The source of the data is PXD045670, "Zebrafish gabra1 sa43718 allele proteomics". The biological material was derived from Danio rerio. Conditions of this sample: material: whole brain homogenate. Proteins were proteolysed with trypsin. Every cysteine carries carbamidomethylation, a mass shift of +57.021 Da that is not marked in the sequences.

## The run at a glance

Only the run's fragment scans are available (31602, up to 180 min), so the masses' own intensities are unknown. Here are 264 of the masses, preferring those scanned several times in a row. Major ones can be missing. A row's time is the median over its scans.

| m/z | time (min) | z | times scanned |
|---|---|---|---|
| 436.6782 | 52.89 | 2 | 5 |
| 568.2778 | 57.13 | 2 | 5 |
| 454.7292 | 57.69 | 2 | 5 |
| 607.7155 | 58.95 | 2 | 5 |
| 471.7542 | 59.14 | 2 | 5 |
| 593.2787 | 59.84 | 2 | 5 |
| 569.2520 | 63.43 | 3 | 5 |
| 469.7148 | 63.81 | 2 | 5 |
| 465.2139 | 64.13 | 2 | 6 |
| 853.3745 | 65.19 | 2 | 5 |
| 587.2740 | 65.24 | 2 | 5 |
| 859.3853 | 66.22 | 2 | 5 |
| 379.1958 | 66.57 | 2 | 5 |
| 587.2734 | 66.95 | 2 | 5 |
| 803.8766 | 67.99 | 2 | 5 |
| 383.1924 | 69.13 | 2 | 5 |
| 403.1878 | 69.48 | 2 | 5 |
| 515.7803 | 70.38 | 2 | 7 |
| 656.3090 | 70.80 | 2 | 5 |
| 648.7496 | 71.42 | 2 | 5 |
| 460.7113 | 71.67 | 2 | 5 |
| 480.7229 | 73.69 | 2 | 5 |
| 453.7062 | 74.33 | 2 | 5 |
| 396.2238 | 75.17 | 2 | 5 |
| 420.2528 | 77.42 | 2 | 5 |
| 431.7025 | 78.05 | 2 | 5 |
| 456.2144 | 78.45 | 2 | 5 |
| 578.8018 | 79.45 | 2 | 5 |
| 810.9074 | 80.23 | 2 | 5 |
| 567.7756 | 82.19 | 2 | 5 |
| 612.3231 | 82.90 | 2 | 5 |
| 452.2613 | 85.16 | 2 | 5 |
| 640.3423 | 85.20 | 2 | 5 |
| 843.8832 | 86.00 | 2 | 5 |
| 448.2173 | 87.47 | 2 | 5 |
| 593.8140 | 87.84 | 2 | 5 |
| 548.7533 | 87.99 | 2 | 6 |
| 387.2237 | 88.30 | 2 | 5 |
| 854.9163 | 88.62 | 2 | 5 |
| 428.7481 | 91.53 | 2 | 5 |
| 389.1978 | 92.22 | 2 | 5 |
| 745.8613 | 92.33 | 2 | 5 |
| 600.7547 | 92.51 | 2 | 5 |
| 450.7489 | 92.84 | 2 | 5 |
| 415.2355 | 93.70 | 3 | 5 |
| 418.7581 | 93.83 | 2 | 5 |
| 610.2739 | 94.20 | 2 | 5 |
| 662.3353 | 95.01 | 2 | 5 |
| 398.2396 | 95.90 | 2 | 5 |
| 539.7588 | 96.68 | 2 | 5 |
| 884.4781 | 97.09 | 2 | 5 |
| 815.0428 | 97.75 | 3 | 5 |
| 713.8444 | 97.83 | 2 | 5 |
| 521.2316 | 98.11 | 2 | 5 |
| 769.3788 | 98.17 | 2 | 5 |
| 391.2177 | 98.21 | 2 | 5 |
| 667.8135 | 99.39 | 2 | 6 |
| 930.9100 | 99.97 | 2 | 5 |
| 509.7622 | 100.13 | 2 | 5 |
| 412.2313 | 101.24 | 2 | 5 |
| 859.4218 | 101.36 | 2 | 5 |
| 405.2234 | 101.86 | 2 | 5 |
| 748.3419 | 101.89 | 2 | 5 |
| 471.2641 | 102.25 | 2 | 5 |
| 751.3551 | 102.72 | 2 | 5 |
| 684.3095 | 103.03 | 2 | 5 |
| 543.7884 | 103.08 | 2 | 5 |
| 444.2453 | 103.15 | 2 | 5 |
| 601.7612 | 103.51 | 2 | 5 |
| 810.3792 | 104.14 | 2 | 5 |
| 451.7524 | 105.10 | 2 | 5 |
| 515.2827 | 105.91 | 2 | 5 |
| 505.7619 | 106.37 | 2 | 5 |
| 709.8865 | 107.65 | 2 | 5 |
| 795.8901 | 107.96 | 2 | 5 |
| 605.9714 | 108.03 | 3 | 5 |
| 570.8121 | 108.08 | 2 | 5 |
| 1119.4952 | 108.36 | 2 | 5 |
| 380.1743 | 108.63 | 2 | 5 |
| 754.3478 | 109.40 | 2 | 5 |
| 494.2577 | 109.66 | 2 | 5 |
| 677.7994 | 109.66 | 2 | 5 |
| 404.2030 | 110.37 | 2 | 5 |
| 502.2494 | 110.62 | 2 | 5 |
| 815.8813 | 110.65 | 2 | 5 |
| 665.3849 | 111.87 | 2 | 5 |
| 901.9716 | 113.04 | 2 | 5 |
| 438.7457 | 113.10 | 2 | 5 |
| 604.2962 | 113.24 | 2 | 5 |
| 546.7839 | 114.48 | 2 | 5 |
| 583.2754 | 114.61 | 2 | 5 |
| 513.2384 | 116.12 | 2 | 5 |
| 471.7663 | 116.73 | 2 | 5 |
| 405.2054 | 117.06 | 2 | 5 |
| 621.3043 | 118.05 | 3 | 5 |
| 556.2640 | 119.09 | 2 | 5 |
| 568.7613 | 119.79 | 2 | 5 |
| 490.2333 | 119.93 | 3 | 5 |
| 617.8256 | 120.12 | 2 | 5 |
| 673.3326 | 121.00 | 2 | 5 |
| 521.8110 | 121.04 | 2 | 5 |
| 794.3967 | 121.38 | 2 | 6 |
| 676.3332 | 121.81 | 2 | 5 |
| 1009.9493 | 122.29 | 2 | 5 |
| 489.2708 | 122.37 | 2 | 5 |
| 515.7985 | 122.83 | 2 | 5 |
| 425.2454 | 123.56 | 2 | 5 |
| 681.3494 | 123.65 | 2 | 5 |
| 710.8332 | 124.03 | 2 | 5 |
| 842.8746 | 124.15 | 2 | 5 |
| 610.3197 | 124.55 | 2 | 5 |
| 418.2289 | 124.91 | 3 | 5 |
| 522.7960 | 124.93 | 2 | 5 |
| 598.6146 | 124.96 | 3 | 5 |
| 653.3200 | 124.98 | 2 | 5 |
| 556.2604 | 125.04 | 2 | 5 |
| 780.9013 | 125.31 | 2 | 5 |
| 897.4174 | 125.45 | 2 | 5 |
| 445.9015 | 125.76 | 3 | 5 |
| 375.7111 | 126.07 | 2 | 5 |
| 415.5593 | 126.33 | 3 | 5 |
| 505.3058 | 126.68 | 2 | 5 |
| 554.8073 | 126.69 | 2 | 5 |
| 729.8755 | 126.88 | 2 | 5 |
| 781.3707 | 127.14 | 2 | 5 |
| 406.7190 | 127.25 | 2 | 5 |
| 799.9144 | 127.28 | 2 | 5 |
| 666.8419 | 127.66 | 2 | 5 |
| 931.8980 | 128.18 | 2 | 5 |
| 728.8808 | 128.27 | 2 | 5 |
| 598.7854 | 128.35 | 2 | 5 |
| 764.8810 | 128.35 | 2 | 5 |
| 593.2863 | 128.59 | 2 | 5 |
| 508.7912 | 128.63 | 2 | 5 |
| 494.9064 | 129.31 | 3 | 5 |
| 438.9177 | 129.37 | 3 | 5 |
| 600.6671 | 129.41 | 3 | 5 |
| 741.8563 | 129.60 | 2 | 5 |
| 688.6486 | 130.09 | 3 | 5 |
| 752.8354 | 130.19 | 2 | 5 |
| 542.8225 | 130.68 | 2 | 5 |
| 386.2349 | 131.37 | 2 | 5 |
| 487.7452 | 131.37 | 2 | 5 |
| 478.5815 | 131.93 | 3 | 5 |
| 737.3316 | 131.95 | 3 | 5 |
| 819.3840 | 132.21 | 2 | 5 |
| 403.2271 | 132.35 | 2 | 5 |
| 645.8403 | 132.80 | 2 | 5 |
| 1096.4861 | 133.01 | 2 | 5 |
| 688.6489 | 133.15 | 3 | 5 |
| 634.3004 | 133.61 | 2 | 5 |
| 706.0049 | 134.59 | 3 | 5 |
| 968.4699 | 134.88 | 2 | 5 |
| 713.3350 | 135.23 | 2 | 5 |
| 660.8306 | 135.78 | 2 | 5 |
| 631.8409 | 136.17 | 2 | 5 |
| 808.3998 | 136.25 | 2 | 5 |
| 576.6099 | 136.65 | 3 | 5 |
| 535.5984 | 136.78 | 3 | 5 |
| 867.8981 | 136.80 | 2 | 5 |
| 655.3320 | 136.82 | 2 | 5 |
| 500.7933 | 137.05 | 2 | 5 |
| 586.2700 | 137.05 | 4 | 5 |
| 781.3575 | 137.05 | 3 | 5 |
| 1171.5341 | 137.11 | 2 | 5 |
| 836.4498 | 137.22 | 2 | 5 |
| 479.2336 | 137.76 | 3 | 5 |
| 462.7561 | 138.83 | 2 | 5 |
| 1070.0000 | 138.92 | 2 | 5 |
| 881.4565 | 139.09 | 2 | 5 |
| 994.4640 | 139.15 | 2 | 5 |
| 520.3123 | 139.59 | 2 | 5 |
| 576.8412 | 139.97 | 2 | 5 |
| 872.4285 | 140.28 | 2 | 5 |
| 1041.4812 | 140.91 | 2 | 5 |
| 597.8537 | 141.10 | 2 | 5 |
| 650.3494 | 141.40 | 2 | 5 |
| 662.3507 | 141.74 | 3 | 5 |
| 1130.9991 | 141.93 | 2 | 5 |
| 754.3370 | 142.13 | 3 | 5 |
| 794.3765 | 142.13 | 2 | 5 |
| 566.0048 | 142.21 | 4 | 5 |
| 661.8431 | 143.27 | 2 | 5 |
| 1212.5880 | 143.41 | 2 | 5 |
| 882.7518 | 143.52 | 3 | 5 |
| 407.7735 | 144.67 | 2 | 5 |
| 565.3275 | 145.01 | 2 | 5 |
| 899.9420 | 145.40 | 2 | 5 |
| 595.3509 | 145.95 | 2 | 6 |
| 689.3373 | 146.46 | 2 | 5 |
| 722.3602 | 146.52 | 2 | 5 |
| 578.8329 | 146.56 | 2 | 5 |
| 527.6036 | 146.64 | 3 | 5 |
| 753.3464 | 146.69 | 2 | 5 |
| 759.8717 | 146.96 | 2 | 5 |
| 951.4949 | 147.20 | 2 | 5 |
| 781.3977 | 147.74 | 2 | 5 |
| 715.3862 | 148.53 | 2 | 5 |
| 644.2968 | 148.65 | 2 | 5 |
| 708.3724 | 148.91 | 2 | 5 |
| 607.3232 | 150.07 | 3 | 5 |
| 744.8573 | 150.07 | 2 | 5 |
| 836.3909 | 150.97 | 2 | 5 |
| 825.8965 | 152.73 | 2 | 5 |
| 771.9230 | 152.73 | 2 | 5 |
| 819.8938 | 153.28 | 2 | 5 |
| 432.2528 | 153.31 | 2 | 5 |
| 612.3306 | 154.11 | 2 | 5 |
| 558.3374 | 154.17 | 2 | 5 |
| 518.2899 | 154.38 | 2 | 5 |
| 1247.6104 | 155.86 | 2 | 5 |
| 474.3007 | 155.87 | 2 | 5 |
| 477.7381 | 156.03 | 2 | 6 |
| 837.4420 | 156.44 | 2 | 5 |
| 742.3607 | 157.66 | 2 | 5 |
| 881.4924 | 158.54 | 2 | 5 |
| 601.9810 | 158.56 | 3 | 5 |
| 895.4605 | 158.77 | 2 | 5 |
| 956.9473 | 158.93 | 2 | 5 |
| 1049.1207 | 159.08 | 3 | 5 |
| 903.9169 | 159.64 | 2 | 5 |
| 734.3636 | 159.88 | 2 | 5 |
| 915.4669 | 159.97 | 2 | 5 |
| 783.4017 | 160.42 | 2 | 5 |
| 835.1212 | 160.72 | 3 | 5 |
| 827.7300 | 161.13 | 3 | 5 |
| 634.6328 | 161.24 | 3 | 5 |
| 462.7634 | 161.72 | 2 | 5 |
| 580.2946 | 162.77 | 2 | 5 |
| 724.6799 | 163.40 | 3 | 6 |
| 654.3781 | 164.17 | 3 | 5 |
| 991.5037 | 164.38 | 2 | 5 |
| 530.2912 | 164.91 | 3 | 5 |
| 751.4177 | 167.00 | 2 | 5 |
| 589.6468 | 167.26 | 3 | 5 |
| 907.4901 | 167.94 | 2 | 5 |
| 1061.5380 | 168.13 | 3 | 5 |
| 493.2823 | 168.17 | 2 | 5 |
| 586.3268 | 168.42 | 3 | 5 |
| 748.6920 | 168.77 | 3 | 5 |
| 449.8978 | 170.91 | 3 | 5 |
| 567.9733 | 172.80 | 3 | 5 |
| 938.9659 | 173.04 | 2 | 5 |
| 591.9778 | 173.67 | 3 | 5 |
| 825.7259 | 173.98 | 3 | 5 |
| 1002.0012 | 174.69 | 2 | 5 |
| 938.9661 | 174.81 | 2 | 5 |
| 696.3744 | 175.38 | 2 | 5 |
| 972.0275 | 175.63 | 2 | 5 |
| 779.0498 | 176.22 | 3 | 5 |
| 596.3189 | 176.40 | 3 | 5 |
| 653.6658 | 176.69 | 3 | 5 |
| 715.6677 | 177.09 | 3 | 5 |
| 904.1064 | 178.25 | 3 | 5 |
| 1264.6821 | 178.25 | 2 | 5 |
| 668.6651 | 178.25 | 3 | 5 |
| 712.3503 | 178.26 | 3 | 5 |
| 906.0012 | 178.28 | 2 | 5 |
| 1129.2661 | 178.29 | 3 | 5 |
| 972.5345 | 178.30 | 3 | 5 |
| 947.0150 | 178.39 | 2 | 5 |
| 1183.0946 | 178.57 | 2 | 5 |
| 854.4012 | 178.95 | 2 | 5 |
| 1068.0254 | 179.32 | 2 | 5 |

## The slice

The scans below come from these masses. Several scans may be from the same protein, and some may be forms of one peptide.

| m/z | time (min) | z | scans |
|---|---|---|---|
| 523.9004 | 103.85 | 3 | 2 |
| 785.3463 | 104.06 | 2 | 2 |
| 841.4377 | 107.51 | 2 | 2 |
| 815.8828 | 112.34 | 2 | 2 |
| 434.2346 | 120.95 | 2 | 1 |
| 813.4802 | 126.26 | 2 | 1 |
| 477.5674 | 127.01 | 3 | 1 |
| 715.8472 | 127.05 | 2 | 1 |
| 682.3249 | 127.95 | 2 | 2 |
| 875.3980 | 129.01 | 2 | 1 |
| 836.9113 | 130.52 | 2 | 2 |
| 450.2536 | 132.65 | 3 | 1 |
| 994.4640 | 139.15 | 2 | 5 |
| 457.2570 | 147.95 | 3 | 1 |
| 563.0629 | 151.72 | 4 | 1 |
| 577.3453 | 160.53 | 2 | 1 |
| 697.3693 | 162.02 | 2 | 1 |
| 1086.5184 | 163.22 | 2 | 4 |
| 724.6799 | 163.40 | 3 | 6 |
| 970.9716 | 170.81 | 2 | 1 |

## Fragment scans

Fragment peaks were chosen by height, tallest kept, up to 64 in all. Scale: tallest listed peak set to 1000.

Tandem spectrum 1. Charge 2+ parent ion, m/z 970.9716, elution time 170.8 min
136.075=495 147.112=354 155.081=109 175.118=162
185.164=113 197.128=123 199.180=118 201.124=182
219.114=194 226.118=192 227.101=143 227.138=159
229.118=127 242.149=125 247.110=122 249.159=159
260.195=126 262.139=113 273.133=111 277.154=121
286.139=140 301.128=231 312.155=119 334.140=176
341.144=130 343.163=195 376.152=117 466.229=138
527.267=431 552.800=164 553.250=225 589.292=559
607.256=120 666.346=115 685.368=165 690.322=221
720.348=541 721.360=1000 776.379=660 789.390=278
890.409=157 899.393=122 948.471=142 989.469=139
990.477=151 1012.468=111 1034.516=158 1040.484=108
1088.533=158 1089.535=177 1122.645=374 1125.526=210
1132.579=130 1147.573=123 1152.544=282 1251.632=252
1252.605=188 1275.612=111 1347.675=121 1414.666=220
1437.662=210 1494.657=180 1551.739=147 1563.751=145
What each peak is:
776.379	y13++
136.075	immonium Y
527.267	b4+
147.112	y1+
1152.544	y10+
789.390	b6+
1251.632	y11+
690.322	b5+
1414.666	y12+
227.138	b2+
1551.739	y13+
466.229	y4+
666.346	y6+
262.139	y2+
1275.612	b10+
Assignment: (+42.01)-ALYHYVTQEQLSGFDK
Estimated probability: 99%
Source protein: Ethanolaminephosphotransferase 1 (selenoi, A0A8M1PAB3)

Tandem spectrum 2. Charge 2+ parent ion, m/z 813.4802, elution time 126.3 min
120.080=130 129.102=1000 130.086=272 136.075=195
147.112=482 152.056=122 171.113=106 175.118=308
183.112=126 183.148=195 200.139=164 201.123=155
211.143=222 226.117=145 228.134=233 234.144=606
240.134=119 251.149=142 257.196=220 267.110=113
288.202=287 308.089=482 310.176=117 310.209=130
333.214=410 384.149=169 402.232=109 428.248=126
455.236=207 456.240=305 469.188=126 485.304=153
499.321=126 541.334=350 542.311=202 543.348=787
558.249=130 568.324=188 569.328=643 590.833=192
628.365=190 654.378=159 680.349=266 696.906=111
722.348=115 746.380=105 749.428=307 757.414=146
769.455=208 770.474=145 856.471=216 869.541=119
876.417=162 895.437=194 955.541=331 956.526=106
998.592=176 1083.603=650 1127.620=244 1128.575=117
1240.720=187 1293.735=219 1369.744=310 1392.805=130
What each peak is:
129.102	y1-H2O+
543.348	y5+
1083.603	b9+
234.144	y2+
147.112	y1+
333.214	y3+
955.541	b8+
1369.744	y12+
749.428	y13++
456.240	int EVVQ
130.086	y1-NH3+
1127.620	y10+
228.134	int VQ
211.143	int PI
257.196	b2+
1293.735	b11+
856.471	b7+
542.311	b9++
183.148	int PI-CO
590.833	b10++
628.365	b5+
1240.720	y11+
998.592	y9+
200.139	int VQ-CO
654.378	y6-NH3+
757.414	b6+
226.117	int QP
770.474	y7+
1392.805	b12+
310.209	int PIV
499.321	b4+
869.541	y8+
696.906	b12++
Assignment: KKELEEVVQPIVSK
Estimated probability: 99%
Source protein: Endoplasmic reticulum chaperone BIP (hspa5, Q7SZD3)

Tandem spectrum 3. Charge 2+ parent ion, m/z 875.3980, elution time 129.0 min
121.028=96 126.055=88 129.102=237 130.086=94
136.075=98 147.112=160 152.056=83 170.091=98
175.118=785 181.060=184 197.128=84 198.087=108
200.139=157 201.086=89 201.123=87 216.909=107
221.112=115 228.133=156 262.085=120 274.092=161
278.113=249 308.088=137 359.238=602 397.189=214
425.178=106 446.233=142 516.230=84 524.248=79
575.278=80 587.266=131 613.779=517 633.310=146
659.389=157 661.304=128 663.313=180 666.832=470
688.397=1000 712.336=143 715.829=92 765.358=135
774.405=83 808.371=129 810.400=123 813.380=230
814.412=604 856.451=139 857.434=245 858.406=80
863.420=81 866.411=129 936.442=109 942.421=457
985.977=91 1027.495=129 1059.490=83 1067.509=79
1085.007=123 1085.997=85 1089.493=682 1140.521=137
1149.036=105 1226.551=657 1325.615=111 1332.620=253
What each peak is:
175.118	y1+
1089.493	y9+
1226.551	y10+
613.779	y10++
942.421	y8+
278.113	b3+
813.380	y7+
397.189	a4+
663.313	y11++
633.310	a6+
712.336	y6+
446.233	y4+
765.358	y13++
808.371	b7+
661.304	b6+
1325.615	y11+
425.178	b4+
136.075	immonium Y
575.278	y5+
524.248	b5+
Assignment: GYGFVHFETHEAAER
Estimated probability: 90%
Source protein: Polyadenylate-binding protein 1A (pabpc1a, F1QB54)

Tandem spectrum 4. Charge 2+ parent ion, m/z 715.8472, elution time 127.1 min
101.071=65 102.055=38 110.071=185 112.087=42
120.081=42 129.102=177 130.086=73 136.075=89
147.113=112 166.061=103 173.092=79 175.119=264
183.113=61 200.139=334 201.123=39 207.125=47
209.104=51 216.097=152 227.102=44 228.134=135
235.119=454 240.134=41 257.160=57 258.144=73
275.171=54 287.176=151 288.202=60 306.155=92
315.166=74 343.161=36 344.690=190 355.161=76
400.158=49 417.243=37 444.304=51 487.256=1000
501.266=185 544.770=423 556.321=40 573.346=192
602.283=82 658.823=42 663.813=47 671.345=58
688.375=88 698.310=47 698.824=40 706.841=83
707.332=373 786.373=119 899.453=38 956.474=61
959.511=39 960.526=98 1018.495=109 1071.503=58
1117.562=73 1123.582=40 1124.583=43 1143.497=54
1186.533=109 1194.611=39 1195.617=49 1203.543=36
What each peak is:
487.256	y8++
544.770	y9++
707.332	p-NH3++
200.139	a2+
175.119	y1+
573.346	y4+
228.134	b2+
786.373	y6-NH3+
1186.533	y10-NH3+
688.375	y5+
706.841	p-H2O++
602.283	y10++
315.166	a3+
956.474	y8-NH3+
288.202	y2+
671.345	y5-NH3+
1071.503	y9-NH3+
1143.497	b10+
444.304	y3+
658.823	y11++
112.087	immonium R-NH3
556.321	y4-NH3+
102.055	immonium E
899.453	y7-NH3+
343.161	b3+
Assignment: NLDDGLDDERLR
Estimated probability: 60%
Other candidates: NLDDGIDDERLR (40%)
Leucine and isoleucine cannot be told apart here.
Source protein: Polyadenylate-binding protein 1A (pabpc1a, F1QB54)

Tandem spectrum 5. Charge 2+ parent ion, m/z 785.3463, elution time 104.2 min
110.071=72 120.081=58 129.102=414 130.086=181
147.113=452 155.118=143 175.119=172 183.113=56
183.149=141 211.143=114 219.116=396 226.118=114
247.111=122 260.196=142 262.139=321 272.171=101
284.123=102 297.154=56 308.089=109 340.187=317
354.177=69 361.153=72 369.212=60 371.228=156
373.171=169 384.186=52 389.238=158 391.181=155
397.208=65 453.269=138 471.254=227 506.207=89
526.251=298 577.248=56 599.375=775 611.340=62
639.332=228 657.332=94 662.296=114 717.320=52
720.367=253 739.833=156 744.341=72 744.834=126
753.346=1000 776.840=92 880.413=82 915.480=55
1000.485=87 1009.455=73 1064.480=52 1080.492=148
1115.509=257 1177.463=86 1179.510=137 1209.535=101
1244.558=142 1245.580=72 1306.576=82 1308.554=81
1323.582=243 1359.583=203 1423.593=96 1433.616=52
What each peak is:
753.346	p-CH4SO++
147.113	y1+
129.102	y1-H2O+
219.116	a2+
262.139	y2+
1115.509	b10-CH4SO+
1323.582	y11+
1359.583	b12-CH4SO+
130.086	y1-NH3+
373.171	y3-H2O+
391.181	y3+
1080.492	y9+
1244.558	b11-CH4SO+
1179.510	b10+
247.111	b2+
662.296	y11++
1209.535	y10+
506.207	y4+
1000.485	b9-CH4SO+
880.413	y7+
1308.554	b11+
1009.455	y8+
361.153	b3+
120.081	immonium F
183.113	b2-CH4SO+
297.154	b3-CH4SO+
577.248	y5+
1064.480	b9+
Assignment: M(+15.99)VNEAERFADEDK
Estimated probability: 99%
Source protein: Endoplasmic reticulum chaperone BIP (hspa5, Q7SZD3)

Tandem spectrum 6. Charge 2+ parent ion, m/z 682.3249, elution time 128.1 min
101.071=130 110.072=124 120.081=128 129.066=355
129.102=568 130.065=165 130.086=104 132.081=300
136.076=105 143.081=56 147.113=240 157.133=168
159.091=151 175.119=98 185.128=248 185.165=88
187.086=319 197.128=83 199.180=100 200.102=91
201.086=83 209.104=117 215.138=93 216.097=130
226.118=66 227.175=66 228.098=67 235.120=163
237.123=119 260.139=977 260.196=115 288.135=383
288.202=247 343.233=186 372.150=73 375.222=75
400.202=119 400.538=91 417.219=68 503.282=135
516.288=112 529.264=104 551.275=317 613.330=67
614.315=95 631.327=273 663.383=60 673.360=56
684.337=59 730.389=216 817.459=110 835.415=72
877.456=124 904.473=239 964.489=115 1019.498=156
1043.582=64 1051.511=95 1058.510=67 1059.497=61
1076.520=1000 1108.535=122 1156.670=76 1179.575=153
What each peak is:
1076.520	y10+
260.139	a2+
129.102	y1-H2O+
288.135	b2+
147.113	y1+
904.473	y8+
1019.498	y9+
159.091	immonium W
503.282	y4+
101.071	immonium Q
260.196	y2+
130.086	y1-NH3+
614.315	y5-NH3+
375.222	y3+
372.150	int QQD
613.330	y5-H2O+
1058.510	y10-H2O+
1059.497	y10-NH3+
Assignment: TWGDSSVQQDIK
Estimated probability: 90%
Source protein: Endoplasmic reticulum chaperone BIP (hspa5, Q7SZD3)

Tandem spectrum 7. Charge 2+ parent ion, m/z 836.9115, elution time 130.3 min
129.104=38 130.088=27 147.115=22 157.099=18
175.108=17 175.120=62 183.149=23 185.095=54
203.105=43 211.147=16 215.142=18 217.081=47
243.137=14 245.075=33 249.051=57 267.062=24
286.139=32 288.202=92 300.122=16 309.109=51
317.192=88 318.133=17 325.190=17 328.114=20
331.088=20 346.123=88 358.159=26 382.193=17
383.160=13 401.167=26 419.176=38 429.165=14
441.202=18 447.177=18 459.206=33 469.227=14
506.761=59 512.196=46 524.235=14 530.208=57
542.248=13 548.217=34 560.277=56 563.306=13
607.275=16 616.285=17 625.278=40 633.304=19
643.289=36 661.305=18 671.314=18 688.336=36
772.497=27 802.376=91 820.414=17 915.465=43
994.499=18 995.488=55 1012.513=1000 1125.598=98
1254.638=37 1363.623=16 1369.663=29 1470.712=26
What each peak is:
1012.513	y10+
1125.598	y11+
802.376	y8+
346.123	int TDE
317.192	y3+
175.120	y1+
506.761	y10++
530.208	b5-H2O+
560.277	y6+
995.488	y10-NH3+
217.081	int TD
915.465	y9+
419.176	b4+
1254.638	y12+
643.289	b6-H2O+
688.336	y7+
548.217	b5+
245.075	int DE
459.206	int TDEL
286.139	b3-H2O+
1369.663	y13+
358.159	int DEL
401.167	b4-H2O+
1470.712	y14+
328.114	int TDE-H2O
633.304	a6+
671.314	y7-NH3+
994.499	y10-H2O+
661.305	b6+
175.108	a2+
563.306	y11++
Assignment: TTTDELPLNQGADAAR
Estimated probability: 99%
Source protein: Synaptogyrin (syngr3a, Q503N6)

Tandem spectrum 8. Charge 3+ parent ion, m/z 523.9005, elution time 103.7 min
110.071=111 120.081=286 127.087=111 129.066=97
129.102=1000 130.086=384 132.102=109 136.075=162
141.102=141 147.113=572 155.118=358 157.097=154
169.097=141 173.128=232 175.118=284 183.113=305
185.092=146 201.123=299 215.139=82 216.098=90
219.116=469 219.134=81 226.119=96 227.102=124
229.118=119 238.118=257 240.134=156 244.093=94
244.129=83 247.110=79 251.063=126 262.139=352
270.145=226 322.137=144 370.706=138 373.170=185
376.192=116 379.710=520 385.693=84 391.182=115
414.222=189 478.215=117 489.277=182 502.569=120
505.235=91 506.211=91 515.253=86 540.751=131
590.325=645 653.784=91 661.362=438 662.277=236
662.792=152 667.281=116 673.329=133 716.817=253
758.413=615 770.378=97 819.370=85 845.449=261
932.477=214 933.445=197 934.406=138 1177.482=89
The same neutral mass as scan 5, in a different charge state. The peaks in common include scan 5's b2+, y1+, y2+, y3+ and y4+.
What each peak is:
129.102	y1-H2O+
147.113	y1+
219.116	a2+
130.086	y1-NH3+
262.139	y2+
183.113	b2-CH4SO+
120.081	immonium F
373.170	y3-H2O+
540.751	y9++
502.569	p-CH4SO+++
391.182	y3+
505.235	y8++
653.784	y11-NH3++
506.211	y4+
244.129	y2-H2O+
247.110	b2+
Assignment: M(+15.99)VNEAERFADEDK
Estimated probability: 99%
Source protein: Endoplasmic reticulum chaperone BIP (hspa5, Q7SZD3)

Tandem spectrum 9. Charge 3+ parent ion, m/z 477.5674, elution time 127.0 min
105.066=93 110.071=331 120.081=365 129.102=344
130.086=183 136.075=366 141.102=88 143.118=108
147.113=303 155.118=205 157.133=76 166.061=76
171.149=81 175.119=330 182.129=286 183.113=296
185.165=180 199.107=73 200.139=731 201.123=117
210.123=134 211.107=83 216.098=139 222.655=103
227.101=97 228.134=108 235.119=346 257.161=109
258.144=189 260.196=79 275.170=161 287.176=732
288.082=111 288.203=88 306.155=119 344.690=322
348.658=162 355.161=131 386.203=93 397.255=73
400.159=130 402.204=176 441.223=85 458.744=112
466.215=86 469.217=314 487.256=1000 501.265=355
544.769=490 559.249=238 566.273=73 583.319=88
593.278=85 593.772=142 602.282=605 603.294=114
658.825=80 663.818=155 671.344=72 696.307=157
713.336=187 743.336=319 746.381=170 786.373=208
What each peak is:
487.256	y8++
287.176	y4++
200.139	a2+
602.282	y10++
544.769	y9++
175.119	y1+
344.690	y5++
786.373	y6-NH3+
402.204	y6++
593.772	y10-NH3++
210.123	b2-H2O+
458.744	y7++
288.082	int DDG
228.134	b2+
222.655	y3++
288.203	y2+
593.278	y10-H2O++
211.107	b2-NH3+
658.825	y11++
671.344	y5-NH3+
Assignment: NLDDGLDDERLR
Estimated probability: 60%
Other candidates: NLDDGIDDERLR (40%)
Leucine and isoleucine cannot be told apart here.
Source protein: Polyadenylate-binding protein 1A (pabpc1a, F1QB54)
Probably co-isolated: PHAYPFLTPEQK, charge 3, m/z 476.58; its peaks: y1+ 147.113, b2+ 235.119, y2+ 275.170, b3+ 306.155, b4+ 469.217, y4+ 501.265, b5+ 566.273, b6+ 713.336

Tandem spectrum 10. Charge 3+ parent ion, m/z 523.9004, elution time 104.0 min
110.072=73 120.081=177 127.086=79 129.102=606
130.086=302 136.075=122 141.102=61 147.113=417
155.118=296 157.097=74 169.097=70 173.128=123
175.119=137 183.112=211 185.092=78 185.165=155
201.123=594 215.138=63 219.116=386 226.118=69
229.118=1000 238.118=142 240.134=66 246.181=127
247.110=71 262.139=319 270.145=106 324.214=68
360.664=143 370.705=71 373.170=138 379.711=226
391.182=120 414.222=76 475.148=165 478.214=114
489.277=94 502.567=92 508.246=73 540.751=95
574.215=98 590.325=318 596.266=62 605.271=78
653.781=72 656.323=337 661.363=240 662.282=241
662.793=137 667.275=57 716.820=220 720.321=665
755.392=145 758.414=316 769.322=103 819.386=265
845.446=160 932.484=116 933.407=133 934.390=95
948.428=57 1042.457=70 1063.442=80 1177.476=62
The same precursor as scan 8 and at about the same time. Shared peaks include that scan's b2+, y1+, y2+, y3+ and y9++.
What each peak is:
129.102	y1-H2O+
147.113	y1+
219.116	a2+
262.139	y2+
130.086	y1-NH3+
183.112	b2-CH4SO+
120.081	immonium F
373.170	y3-H2O+
391.182	y3+
540.751	y9++
502.567	p-CH4SO+++
605.271	y10++
653.781	y11-NH3++
247.110	b2+
596.266	y10-H2O++
Assignment: M(+15.99)VNEAERFADEDK
Estimated probability: 99%
Source protein: Endoplasmic reticulum chaperone BIP (hspa5, Q7SZD3)

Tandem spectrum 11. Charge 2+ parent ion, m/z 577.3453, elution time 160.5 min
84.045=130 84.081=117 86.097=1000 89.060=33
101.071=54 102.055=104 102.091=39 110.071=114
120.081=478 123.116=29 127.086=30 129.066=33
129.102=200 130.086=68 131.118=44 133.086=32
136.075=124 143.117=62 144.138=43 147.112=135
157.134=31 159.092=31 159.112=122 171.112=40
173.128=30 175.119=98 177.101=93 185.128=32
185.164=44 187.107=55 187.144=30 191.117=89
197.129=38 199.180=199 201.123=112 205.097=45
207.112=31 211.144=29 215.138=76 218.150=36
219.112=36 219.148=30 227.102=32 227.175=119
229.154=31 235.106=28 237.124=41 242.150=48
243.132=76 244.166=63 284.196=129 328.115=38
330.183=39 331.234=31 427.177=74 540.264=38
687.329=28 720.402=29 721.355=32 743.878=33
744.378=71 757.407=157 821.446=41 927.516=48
What each peak is:
86.097	immonium L/I
129.102	y1-H2O+
199.180	a2+
757.407	y7+
147.112	y1+
284.196	b3+
227.175	b2+
84.081	immonium K-NH3
201.123	y2-NH3+
130.086	y1-NH3+
927.516	y9+
540.264	int PDDVI
328.115	int PDD
218.150	y2+
331.234	y3+
Assignment: LIGIPDDVIAK
Estimated probability: 99%
Source protein: Gastrotropin (fabp6, Q6IMW5)

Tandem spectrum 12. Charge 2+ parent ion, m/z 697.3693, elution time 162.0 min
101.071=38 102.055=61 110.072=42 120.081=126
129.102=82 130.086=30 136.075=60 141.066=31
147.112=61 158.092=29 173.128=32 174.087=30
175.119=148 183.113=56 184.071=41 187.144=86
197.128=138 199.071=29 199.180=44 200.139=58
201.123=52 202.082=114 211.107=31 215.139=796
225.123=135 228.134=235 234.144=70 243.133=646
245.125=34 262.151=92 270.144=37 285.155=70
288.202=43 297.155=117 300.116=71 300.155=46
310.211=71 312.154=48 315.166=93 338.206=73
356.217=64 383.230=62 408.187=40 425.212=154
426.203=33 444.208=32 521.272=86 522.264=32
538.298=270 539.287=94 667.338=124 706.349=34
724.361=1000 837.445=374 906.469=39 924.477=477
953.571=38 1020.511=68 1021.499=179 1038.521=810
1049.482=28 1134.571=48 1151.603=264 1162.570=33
What each peak is:
724.361	y6+
1038.521	y9+
215.139	a2+
243.133	b2+
924.477	y8+
837.445	y7+
538.298	y4+
1151.603	y10+
228.134	int IN
1021.499	y9-NH3+
425.212	y3+
175.119	y1+
225.123	b2-H2O+
667.338	y5+
297.155	int INS-H2O
202.082	int NS
315.166	int INS
262.151	y2+
521.272	y4-NH3+
338.206	b3-H2O+
1020.511	y9-H2O+
356.217	b3+
102.055	a1+
136.075	immonium Y
200.139	int IN-CO
183.113	int SL-H2O
201.123	int SL
1134.571	y10-NH3+
300.155	int LGE
184.071	int NS-H2O
408.187	y3-NH3+
906.469	y8-H2O+
245.125	y2-NH3+
706.349	y6-H2O+
173.128	int SL-CO
174.087	int NS-CO
158.092	y1-NH3+
Assignment: ELINSLGEIYSR
Estimated probability: 99%
Source protein: EH domain-containing protein 3 isoform X1 (ehd3, A0AB32TCE9)

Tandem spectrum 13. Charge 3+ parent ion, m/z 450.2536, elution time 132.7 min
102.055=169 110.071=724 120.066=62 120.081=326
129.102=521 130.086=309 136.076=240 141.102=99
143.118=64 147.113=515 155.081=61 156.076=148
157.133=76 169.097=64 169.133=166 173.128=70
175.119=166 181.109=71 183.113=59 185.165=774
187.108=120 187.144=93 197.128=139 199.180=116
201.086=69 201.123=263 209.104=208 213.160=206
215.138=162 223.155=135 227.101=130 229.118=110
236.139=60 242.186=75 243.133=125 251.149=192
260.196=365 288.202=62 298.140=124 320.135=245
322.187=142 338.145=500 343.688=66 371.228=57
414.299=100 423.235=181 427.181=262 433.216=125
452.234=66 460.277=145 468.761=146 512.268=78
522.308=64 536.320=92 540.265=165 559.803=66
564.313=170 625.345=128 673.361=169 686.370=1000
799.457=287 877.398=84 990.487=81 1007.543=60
What each peak is:
686.370	y6+
185.165	a2+
110.071	immonium H
129.102	y1-H2O+
147.113	y1+
338.145	int EAH
260.196	y2+
130.086	y1-NH3+
799.457	y7+
427.181	int PEAE
320.135	int EAH-H2O
209.104	int AH
213.160	b2+
251.149	int HL
102.055	immonium E
540.265	int PEAEL
215.138	int LE-CO
468.761	y8++
460.277	y4+
322.187	int AHL
223.155	int HL-CO
227.101	int PE
625.345	y11++
243.133	int LE
298.140	int PEA
242.186	y2-H2O+
181.109	int AH-CO
201.086	int EA
343.688	y6++
1007.543	y9+
371.228	y3-H2O+
Assignment: VLEAHLPEAELK
Estimated probability: 99%
Source protein: Beta-ureidopropionase (upb1, Q7T395)

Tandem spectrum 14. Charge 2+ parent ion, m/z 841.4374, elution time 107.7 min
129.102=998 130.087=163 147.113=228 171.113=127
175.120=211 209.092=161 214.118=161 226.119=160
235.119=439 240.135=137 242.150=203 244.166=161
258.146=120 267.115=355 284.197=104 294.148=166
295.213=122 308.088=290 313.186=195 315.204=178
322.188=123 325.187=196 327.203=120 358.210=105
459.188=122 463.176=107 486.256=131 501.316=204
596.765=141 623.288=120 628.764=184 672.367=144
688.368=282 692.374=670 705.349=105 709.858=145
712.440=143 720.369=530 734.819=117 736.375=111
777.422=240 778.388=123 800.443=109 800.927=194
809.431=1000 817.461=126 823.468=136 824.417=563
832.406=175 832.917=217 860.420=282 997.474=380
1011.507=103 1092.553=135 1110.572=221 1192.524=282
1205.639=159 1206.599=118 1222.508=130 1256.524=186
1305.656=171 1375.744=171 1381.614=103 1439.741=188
What each peak is:
129.102	y1-H2O+
720.369	y13++
147.113	y1+
832.917	p-NH3++
1439.741	y13+
1375.744	y13-CH4SO+
294.148	y2+
130.087	y1-NH3+
226.119	b2-NH3+
1205.639	y11+
1092.553	y10+
322.188	b3-H2O+
623.288	y6+
736.375	y7+
358.210	y3-CH4SO+
Assignment: NKPHIQLDIGSGQM(+15.99)K
Estimated probability: 99%
Source protein: Endoplasmic reticulum chaperone BIP (hspa5, Q7SZD3)

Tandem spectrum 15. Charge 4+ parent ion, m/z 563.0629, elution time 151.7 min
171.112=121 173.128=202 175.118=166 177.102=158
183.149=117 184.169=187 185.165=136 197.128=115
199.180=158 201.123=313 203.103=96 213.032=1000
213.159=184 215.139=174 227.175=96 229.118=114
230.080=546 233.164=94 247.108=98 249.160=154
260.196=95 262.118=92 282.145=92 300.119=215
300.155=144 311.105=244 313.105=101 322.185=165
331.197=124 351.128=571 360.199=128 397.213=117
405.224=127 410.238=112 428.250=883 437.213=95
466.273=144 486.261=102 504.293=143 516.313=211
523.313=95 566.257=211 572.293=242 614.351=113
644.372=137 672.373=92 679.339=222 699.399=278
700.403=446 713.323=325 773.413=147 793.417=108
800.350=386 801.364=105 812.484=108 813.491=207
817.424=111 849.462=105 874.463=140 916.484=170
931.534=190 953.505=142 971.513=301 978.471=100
What each peak is:
428.250	y4+
931.534	y9+
466.273	y9++
331.197	y3+
397.213	b7++
410.238	y4-H2O+
793.417	b7+
672.373	y13++
Assignment: VKLEGHELPSDLPGHLVPPSK
Estimated probability: 90%
Source protein: EH domain-containing protein 3 isoform X1 (ehd3, A0AB32TCE9)
Probably co-isolated: IGAADYQPTEQDILR, charge 3, m/z 563.95; its peaks: b2+ 171.112, y1+ 175.118, y4+ 516.313, y5+ 644.372, y6+ 773.413, y7+ 874.463, y8+ 971.513

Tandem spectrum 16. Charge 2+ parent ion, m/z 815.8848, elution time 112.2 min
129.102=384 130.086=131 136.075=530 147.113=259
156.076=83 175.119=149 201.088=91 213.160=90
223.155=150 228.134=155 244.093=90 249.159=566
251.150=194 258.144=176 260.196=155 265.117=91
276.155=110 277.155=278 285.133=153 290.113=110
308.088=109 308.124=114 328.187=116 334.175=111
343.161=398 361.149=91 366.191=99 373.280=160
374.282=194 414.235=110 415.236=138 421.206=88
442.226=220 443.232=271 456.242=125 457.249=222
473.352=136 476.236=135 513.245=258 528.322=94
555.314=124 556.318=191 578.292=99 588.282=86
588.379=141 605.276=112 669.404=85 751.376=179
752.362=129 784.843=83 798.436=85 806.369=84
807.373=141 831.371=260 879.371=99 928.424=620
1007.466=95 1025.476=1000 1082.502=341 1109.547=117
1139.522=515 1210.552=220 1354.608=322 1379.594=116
What each peak is:
1025.476	y9+
928.424	y8+
249.159	a2+
136.075	immonium Y
1139.522	y11+
129.102	y1-H2O+
1082.502	y10+
1354.608	y14+
277.155	b2+
831.371	y7+
147.113	y1+
513.245	y9++
1210.552	y12+
258.144	y2-H2O+
807.373	p-NH3++
476.236	y4+
130.086	y1-NH3+
308.124	int YGS
605.276	y5+
334.175	b3+
290.113	int YGS-H2O
276.155	y2+
1007.466	y9-H2O+
201.088	int EA
421.206	b4+
588.282	b7-H2O+
Assignment: LYGSAGGPPPEEAEEK
Estimated probability: 99%
Source protein: Endoplasmic reticulum chaperone BIP (hspa5, Q7SZD3)

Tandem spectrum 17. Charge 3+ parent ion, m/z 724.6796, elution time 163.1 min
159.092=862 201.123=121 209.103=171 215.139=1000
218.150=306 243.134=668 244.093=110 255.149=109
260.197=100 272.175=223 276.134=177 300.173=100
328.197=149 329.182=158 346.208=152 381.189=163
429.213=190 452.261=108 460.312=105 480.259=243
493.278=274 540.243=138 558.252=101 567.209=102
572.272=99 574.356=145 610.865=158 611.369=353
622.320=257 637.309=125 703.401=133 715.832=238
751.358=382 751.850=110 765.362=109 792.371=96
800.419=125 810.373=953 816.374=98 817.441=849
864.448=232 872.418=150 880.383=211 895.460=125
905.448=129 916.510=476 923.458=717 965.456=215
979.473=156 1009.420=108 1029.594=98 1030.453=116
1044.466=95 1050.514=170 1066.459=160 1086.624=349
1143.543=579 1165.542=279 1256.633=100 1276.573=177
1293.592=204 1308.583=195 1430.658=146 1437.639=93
What each peak is:
215.139	a2+
159.092	immonium W
243.134	b2+
751.358	y6+
218.150	y2+
1165.542	y10+
493.278	y4+
622.320	y5+
715.832	y12++
864.448	y7+
272.175	int WL-CO
965.456	y16++
1293.592	y11+
1308.583	b11+
429.213	b3+
1276.573	y11-NH3+
276.134	int FQ
209.103	int AH
1050.514	y9+
329.182	y3-NH3+
979.473	y8+
346.208	y3+
872.418	y15++
328.197	y3-H2O+
1430.658	y12+
201.123	y2-NH3+
244.093	int QD
558.252	int EWLE
300.173	int WL
Assignment: IEWLEAHQDADLEEFQAK
Estimated probability: 99%
Source protein: Endoplasmic reticulum chaperone BIP (hspa5, Q7SZD3)
Probably co-isolated: VGSHVTGGDIYGLVNENSLIK, charge 3, m/z 724.72; its peaks: y2+ 260.197, b4+ 381.189, y4+ 460.312, b5+ 480.259, y5+ 574.356, y6+ 703.401, b9+ 810.373, y7+ 817.441, y8+ 916.510, b10+ 923.458, y9+ 1029.594, y10+ 1086.624, b12+ 1143.543, b13+ 1256.633

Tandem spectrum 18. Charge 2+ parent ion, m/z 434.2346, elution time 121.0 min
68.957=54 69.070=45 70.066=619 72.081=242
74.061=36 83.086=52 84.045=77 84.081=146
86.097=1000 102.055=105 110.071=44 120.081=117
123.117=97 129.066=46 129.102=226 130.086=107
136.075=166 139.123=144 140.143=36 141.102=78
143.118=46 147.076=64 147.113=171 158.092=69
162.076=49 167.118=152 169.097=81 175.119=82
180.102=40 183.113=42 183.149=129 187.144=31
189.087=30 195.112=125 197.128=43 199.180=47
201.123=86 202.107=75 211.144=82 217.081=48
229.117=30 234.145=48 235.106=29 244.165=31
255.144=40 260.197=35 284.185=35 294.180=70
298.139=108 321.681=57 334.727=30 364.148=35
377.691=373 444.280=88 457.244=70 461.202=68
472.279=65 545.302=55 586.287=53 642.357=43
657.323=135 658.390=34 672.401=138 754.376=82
What each peak is:
86.097	immonium L/I
70.066	immonium P
377.691	y6++
129.102	y1-H2O+
147.113	y1+
136.075	immonium Y
84.081	immonium K-NH3
657.323	y5+
183.149	a2+
120.081	immonium F
298.139	int PAE
130.086	y1-NH3+
102.055	immonium E
754.376	y6+
211.144	b2+
169.097	int PA
141.102	int PA-CO
84.045	immonium E-H2O
457.244	y3+
294.180	y2+
461.202	int PAEY
586.287	y4+
364.148	int AEY
Assignment: IPAEYFK
Estimated probability: 99%
Source protein: Keratocan (kera, Q5RI43)

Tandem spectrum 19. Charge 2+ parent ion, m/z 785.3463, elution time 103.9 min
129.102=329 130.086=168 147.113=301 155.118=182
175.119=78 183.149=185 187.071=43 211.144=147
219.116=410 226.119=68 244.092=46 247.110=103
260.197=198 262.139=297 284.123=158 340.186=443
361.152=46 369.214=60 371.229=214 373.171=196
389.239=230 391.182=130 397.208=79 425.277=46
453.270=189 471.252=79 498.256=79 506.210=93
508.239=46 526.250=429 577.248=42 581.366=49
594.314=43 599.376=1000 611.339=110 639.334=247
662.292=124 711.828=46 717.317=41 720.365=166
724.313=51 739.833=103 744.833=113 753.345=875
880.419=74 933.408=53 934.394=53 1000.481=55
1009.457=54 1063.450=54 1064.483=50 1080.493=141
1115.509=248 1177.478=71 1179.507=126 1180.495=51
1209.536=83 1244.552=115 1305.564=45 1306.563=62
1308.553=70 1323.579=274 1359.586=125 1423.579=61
The same precursor as scan 5 and at about the same time. The peaks in common include scan 5's y4+, y5+, y7+, y8+, y9+, y10+, y11+ and y11++.
What each peak is:
753.345	p-CH4SO++
219.116	a2+
129.102	y1-H2O+
147.113	y1+
262.139	y2+
1323.579	y11+
1115.509	b10-CH4SO+
373.171	y3-H2O+
130.086	y1-NH3+
1080.493	y9+
391.182	y3+
1179.507	b10+
1359.586	b12-CH4SO+
662.292	y11++
1244.552	b11-CH4SO+
247.110	b2+
506.210	y4+
1209.536	y10+
880.419	y7+
1308.553	b11+
1306.563	y11-NH3+
1423.579	b12+
1000.481	b9-CH4SO+
1009.457	y8+
724.313	y6+
1064.483	b9+
361.152	b3+
711.828	y12++
1305.564	y11-H2O+
577.248	y5+
Assignment: M(+15.99)VNEAERFADEDK
Estimated probability: 99%
Source protein: Endoplasmic reticulum chaperone BIP (hspa5, Q7SZD3)

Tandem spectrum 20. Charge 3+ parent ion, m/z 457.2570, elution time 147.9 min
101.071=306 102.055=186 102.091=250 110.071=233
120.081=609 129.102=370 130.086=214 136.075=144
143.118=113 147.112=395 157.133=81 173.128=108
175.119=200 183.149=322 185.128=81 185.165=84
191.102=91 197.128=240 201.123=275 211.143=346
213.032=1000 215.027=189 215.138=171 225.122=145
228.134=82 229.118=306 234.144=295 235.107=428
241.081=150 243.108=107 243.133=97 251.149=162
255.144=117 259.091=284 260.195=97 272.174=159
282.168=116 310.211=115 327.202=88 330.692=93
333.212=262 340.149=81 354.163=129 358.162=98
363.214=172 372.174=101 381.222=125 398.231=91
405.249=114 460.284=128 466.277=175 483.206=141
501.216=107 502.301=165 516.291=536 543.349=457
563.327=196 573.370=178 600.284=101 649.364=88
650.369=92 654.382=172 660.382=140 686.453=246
Relative to scan 2, this peptide measures about 256.20 Da lighter. Recurring here: scan 2's y1+, y2+, y3+ and y5+. Moved by the same mass: scan 2's b5+ to 372.174 (b3+ here), b6+ to 501.216 (b4+ here), b7+ to 600.284 (b5+ here).
What each peak is:
543.349	y5+
147.112	y1+
129.102	y1-H2O+
101.071	immonium Q
234.144	y2+
333.212	y3+
130.086	y1-NH3+
102.055	a1+
654.382	y6-NH3+
215.138	a2+
272.174	y5++
225.122	b2-H2O+
483.206	b4-H2O+
354.163	b3-H2O+
310.211	int PIV
501.216	b4+
600.284	b5+
372.174	b3+
358.162	int EEV
243.133	b2+
327.202	y6-H2O++
340.149	int EEV-H2O
Assignment: ELEEVVQPIVSK
Estimated probability: 99%
Source protein: Endoplasmic reticulum chaperone BIP (hspa5, Q7SZD3)
Probably co-isolated: IPPPPPLPPPPPR, charge 3, m/z 457.94; its peaks: y1+ 175.119, b2+ 211.143, b4+ 405.249, y4+ 466.277, b5+ 502.301, y5+ 563.327, y6+ 660.382

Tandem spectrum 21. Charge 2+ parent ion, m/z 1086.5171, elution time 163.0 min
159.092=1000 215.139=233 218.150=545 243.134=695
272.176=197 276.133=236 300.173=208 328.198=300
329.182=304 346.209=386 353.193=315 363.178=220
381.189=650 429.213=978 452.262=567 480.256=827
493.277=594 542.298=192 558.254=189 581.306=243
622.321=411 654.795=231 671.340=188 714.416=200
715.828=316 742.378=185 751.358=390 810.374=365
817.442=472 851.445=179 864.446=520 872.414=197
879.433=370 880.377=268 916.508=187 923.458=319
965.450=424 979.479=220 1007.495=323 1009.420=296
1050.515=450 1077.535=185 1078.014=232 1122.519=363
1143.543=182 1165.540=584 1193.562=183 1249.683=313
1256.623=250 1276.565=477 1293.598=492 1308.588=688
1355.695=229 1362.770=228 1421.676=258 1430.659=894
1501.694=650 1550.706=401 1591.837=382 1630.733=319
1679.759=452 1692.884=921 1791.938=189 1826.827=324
The same neutral mass as scan 17, in a different charge state and at about the same time. Shared peaks include that scan's y8+, y9+, y10+, y11+, y12+, y12++, y15++ and y16++.
What each peak is:
159.092	immonium W
429.213	b3+
1430.659	y12+
243.134	b2+
1308.588	b11+
1501.694	y13+
493.277	y4+
1165.540	y10+
218.150	y2+
864.446	y7+
1293.598	y11+
1276.565	y11-NH3+
1679.759	b14+
1050.515	y9+
965.450	y16++
622.321	y5+
1550.706	b13+
751.358	y6+
346.209	y3+
879.433	b7+
1122.519	b9+
1826.827	b15+
1007.495	b8+
1630.733	y14+
715.828	y12++
329.182	y3-NH3+
328.198	y3-H2O+
1421.676	b12+
276.133	int FQ
215.139	a2+
654.795	b11++
979.479	y8+
300.173	int WL
872.414	y15++
272.176	int WL-CO
542.298	b4+
558.254	int EWLE
671.340	b5+
742.378	b6+
1193.562	b10+
851.445	a7+
Assignment: IEWLEAHQDADLEEFQAK
Estimated probability: 99%
Source protein: Endoplasmic reticulum chaperone BIP (hspa5, Q7SZD3)
Probably co-isolated: VGSHVTGGDIYGLVNENSLIK, charge 2, m/z 1086.57; its peaks: b4+ 381.189, b5+ 480.256, b6+ 581.306, b9+ 810.374, y7+ 817.442, y8+ 916.508, b10+ 923.458, b12+ 1143.543, y11+ 1249.683, b13+ 1256.623, b14+ 1355.695, y12+ 1362.770, y15+ 1591.837, y16+ 1692.884

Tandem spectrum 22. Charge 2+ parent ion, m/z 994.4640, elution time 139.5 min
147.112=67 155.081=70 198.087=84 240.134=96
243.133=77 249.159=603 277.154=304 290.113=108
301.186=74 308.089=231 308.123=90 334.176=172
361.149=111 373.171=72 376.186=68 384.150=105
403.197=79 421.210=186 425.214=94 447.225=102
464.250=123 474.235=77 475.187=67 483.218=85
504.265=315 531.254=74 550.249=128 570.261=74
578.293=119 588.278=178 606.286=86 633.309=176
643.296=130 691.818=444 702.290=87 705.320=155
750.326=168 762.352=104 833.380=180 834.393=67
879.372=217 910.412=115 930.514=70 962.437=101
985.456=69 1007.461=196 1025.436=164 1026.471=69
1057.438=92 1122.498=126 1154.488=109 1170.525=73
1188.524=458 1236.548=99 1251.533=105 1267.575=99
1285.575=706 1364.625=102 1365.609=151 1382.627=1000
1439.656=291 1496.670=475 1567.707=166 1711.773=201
Relative to scan 16, this peptide measures about 357.16 Da heavier. Shared peaks include that scan's b2+, b3+ and b4+. Shifted by that mass: that scan's y1+ to 504.265 (y4+ here), y2+ to 633.309 (y5+ here), y4+ to 833.380 (y7+ here), y5+ to 962.437 (y8+ here), y7+ to 1188.524 (y10+ here).
What each peak is:
1382.627	y12+
1285.575	y11+
249.159	a2+
1496.670	y14+
1188.524	y10+
691.818	y12++
504.265	y4+
277.154	b2+
1439.656	y13+
1711.773	y17+
421.210	b4+
833.380	y7+
588.278	b7-H2O+
633.309	y5+
334.176	b3+
1567.707	y15+
1365.609	y12-NH3+
643.296	y11++
550.249	int PPPEE
578.293	a7+
290.113	int YGS-H2O
762.352	y6+
1364.625	y12-H2O+
962.437	y8+
1267.575	y11-H2O+
308.123	int YGS
606.286	b7+
403.197	b4-H2O+
243.133	y2-H2O+
474.235	b5-H2O+
531.254	b6-H2O+
1170.525	y10-H2O+
373.171	int EKD
155.081	int GP
985.456	p-H2O++
Assignment: LYGSAGGPPPEEAEEKDEL
Estimated probability: 99%
Source protein: Endoplasmic reticulum chaperone BIP (hspa5, Q7SZD3)

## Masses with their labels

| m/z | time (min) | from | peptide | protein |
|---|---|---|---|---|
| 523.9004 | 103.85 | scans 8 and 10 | M(+15.99)VNEAERFADEDK | hspa5 |
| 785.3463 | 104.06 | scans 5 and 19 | M(+15.99)VNEAERFADEDK | hspa5 |
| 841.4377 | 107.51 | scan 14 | NKPHIQLDIGSGQM(+15.99)K | hspa5 |
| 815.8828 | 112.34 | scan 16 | LYGSAGGPPPEEAEEK | hspa5 |
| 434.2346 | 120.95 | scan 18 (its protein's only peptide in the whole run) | IPAEYFK | kera (rests on one peptide) |
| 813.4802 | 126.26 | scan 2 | KKELEEVVQPIVSK | hspa5 |
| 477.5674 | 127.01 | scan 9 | NLDDGLDDERLR (I or L uncertain) | pabpc1a |
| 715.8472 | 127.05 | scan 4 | NLDDGLDDERLR (I or L uncertain) | pabpc1a |
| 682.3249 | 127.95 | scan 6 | TWGDSSVQQDIK | hspa5 |
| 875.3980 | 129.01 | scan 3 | GYGFVHFETHEAAER | pabpc1a |
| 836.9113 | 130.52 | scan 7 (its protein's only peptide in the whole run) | TTTDELPLNQGADAAR | syngr3a (rests on one peptide) |
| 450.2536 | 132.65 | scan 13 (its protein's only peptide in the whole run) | VLEAHLPEAELK | upb1 (rests on one peptide) |
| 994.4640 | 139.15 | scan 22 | LYGSAGGPPPEEAEEKDEL | hspa5 |
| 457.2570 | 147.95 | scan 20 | ELEEVVQPIVSK | hspa5 |
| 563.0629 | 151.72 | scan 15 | VKLEGHELPSDLPGHLVPPSK | ehd3 |
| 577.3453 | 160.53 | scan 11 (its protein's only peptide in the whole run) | LIGIPDDVIAK | fabp6 (rests on one peptide) |
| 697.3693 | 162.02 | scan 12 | ELINSLGEIYSR | ehd3 |
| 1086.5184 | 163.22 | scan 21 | IEWLEAHQDADLEEFQAK | hspa5 |
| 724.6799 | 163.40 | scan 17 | IEWLEAHQDADLEEFQAK | hspa5 |
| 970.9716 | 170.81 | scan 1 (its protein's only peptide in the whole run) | (+42.01)-ALYHYVTQEQLSGFDK | selenoi (rests on one peptide) |

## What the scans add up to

- Scans 2, 5, 6, 8, 10, 14, 16, 17, 19, 20, 21 and 22: 8 peptides of Endoplasmic reticulum chaperone BIP (hspa5, Q7SZD3). These scans cover residues 100-111, 122-136, 539-551 and 600-650 of its 650 residues.
- Scans 3, 4 and 9: 2 peptides of Polyadenylate-binding protein 1A (pabpc1a, F1QB54). These scans cover residues 139-153 and 300-311 of its 634 residues.
- Scans 12 and 15: 2 peptides of EH domain-containing protein 3 isoform X1 (ehd3, A0AB32TCE9). These scans cover residues 346-357 and 526-546 of its 551 residues.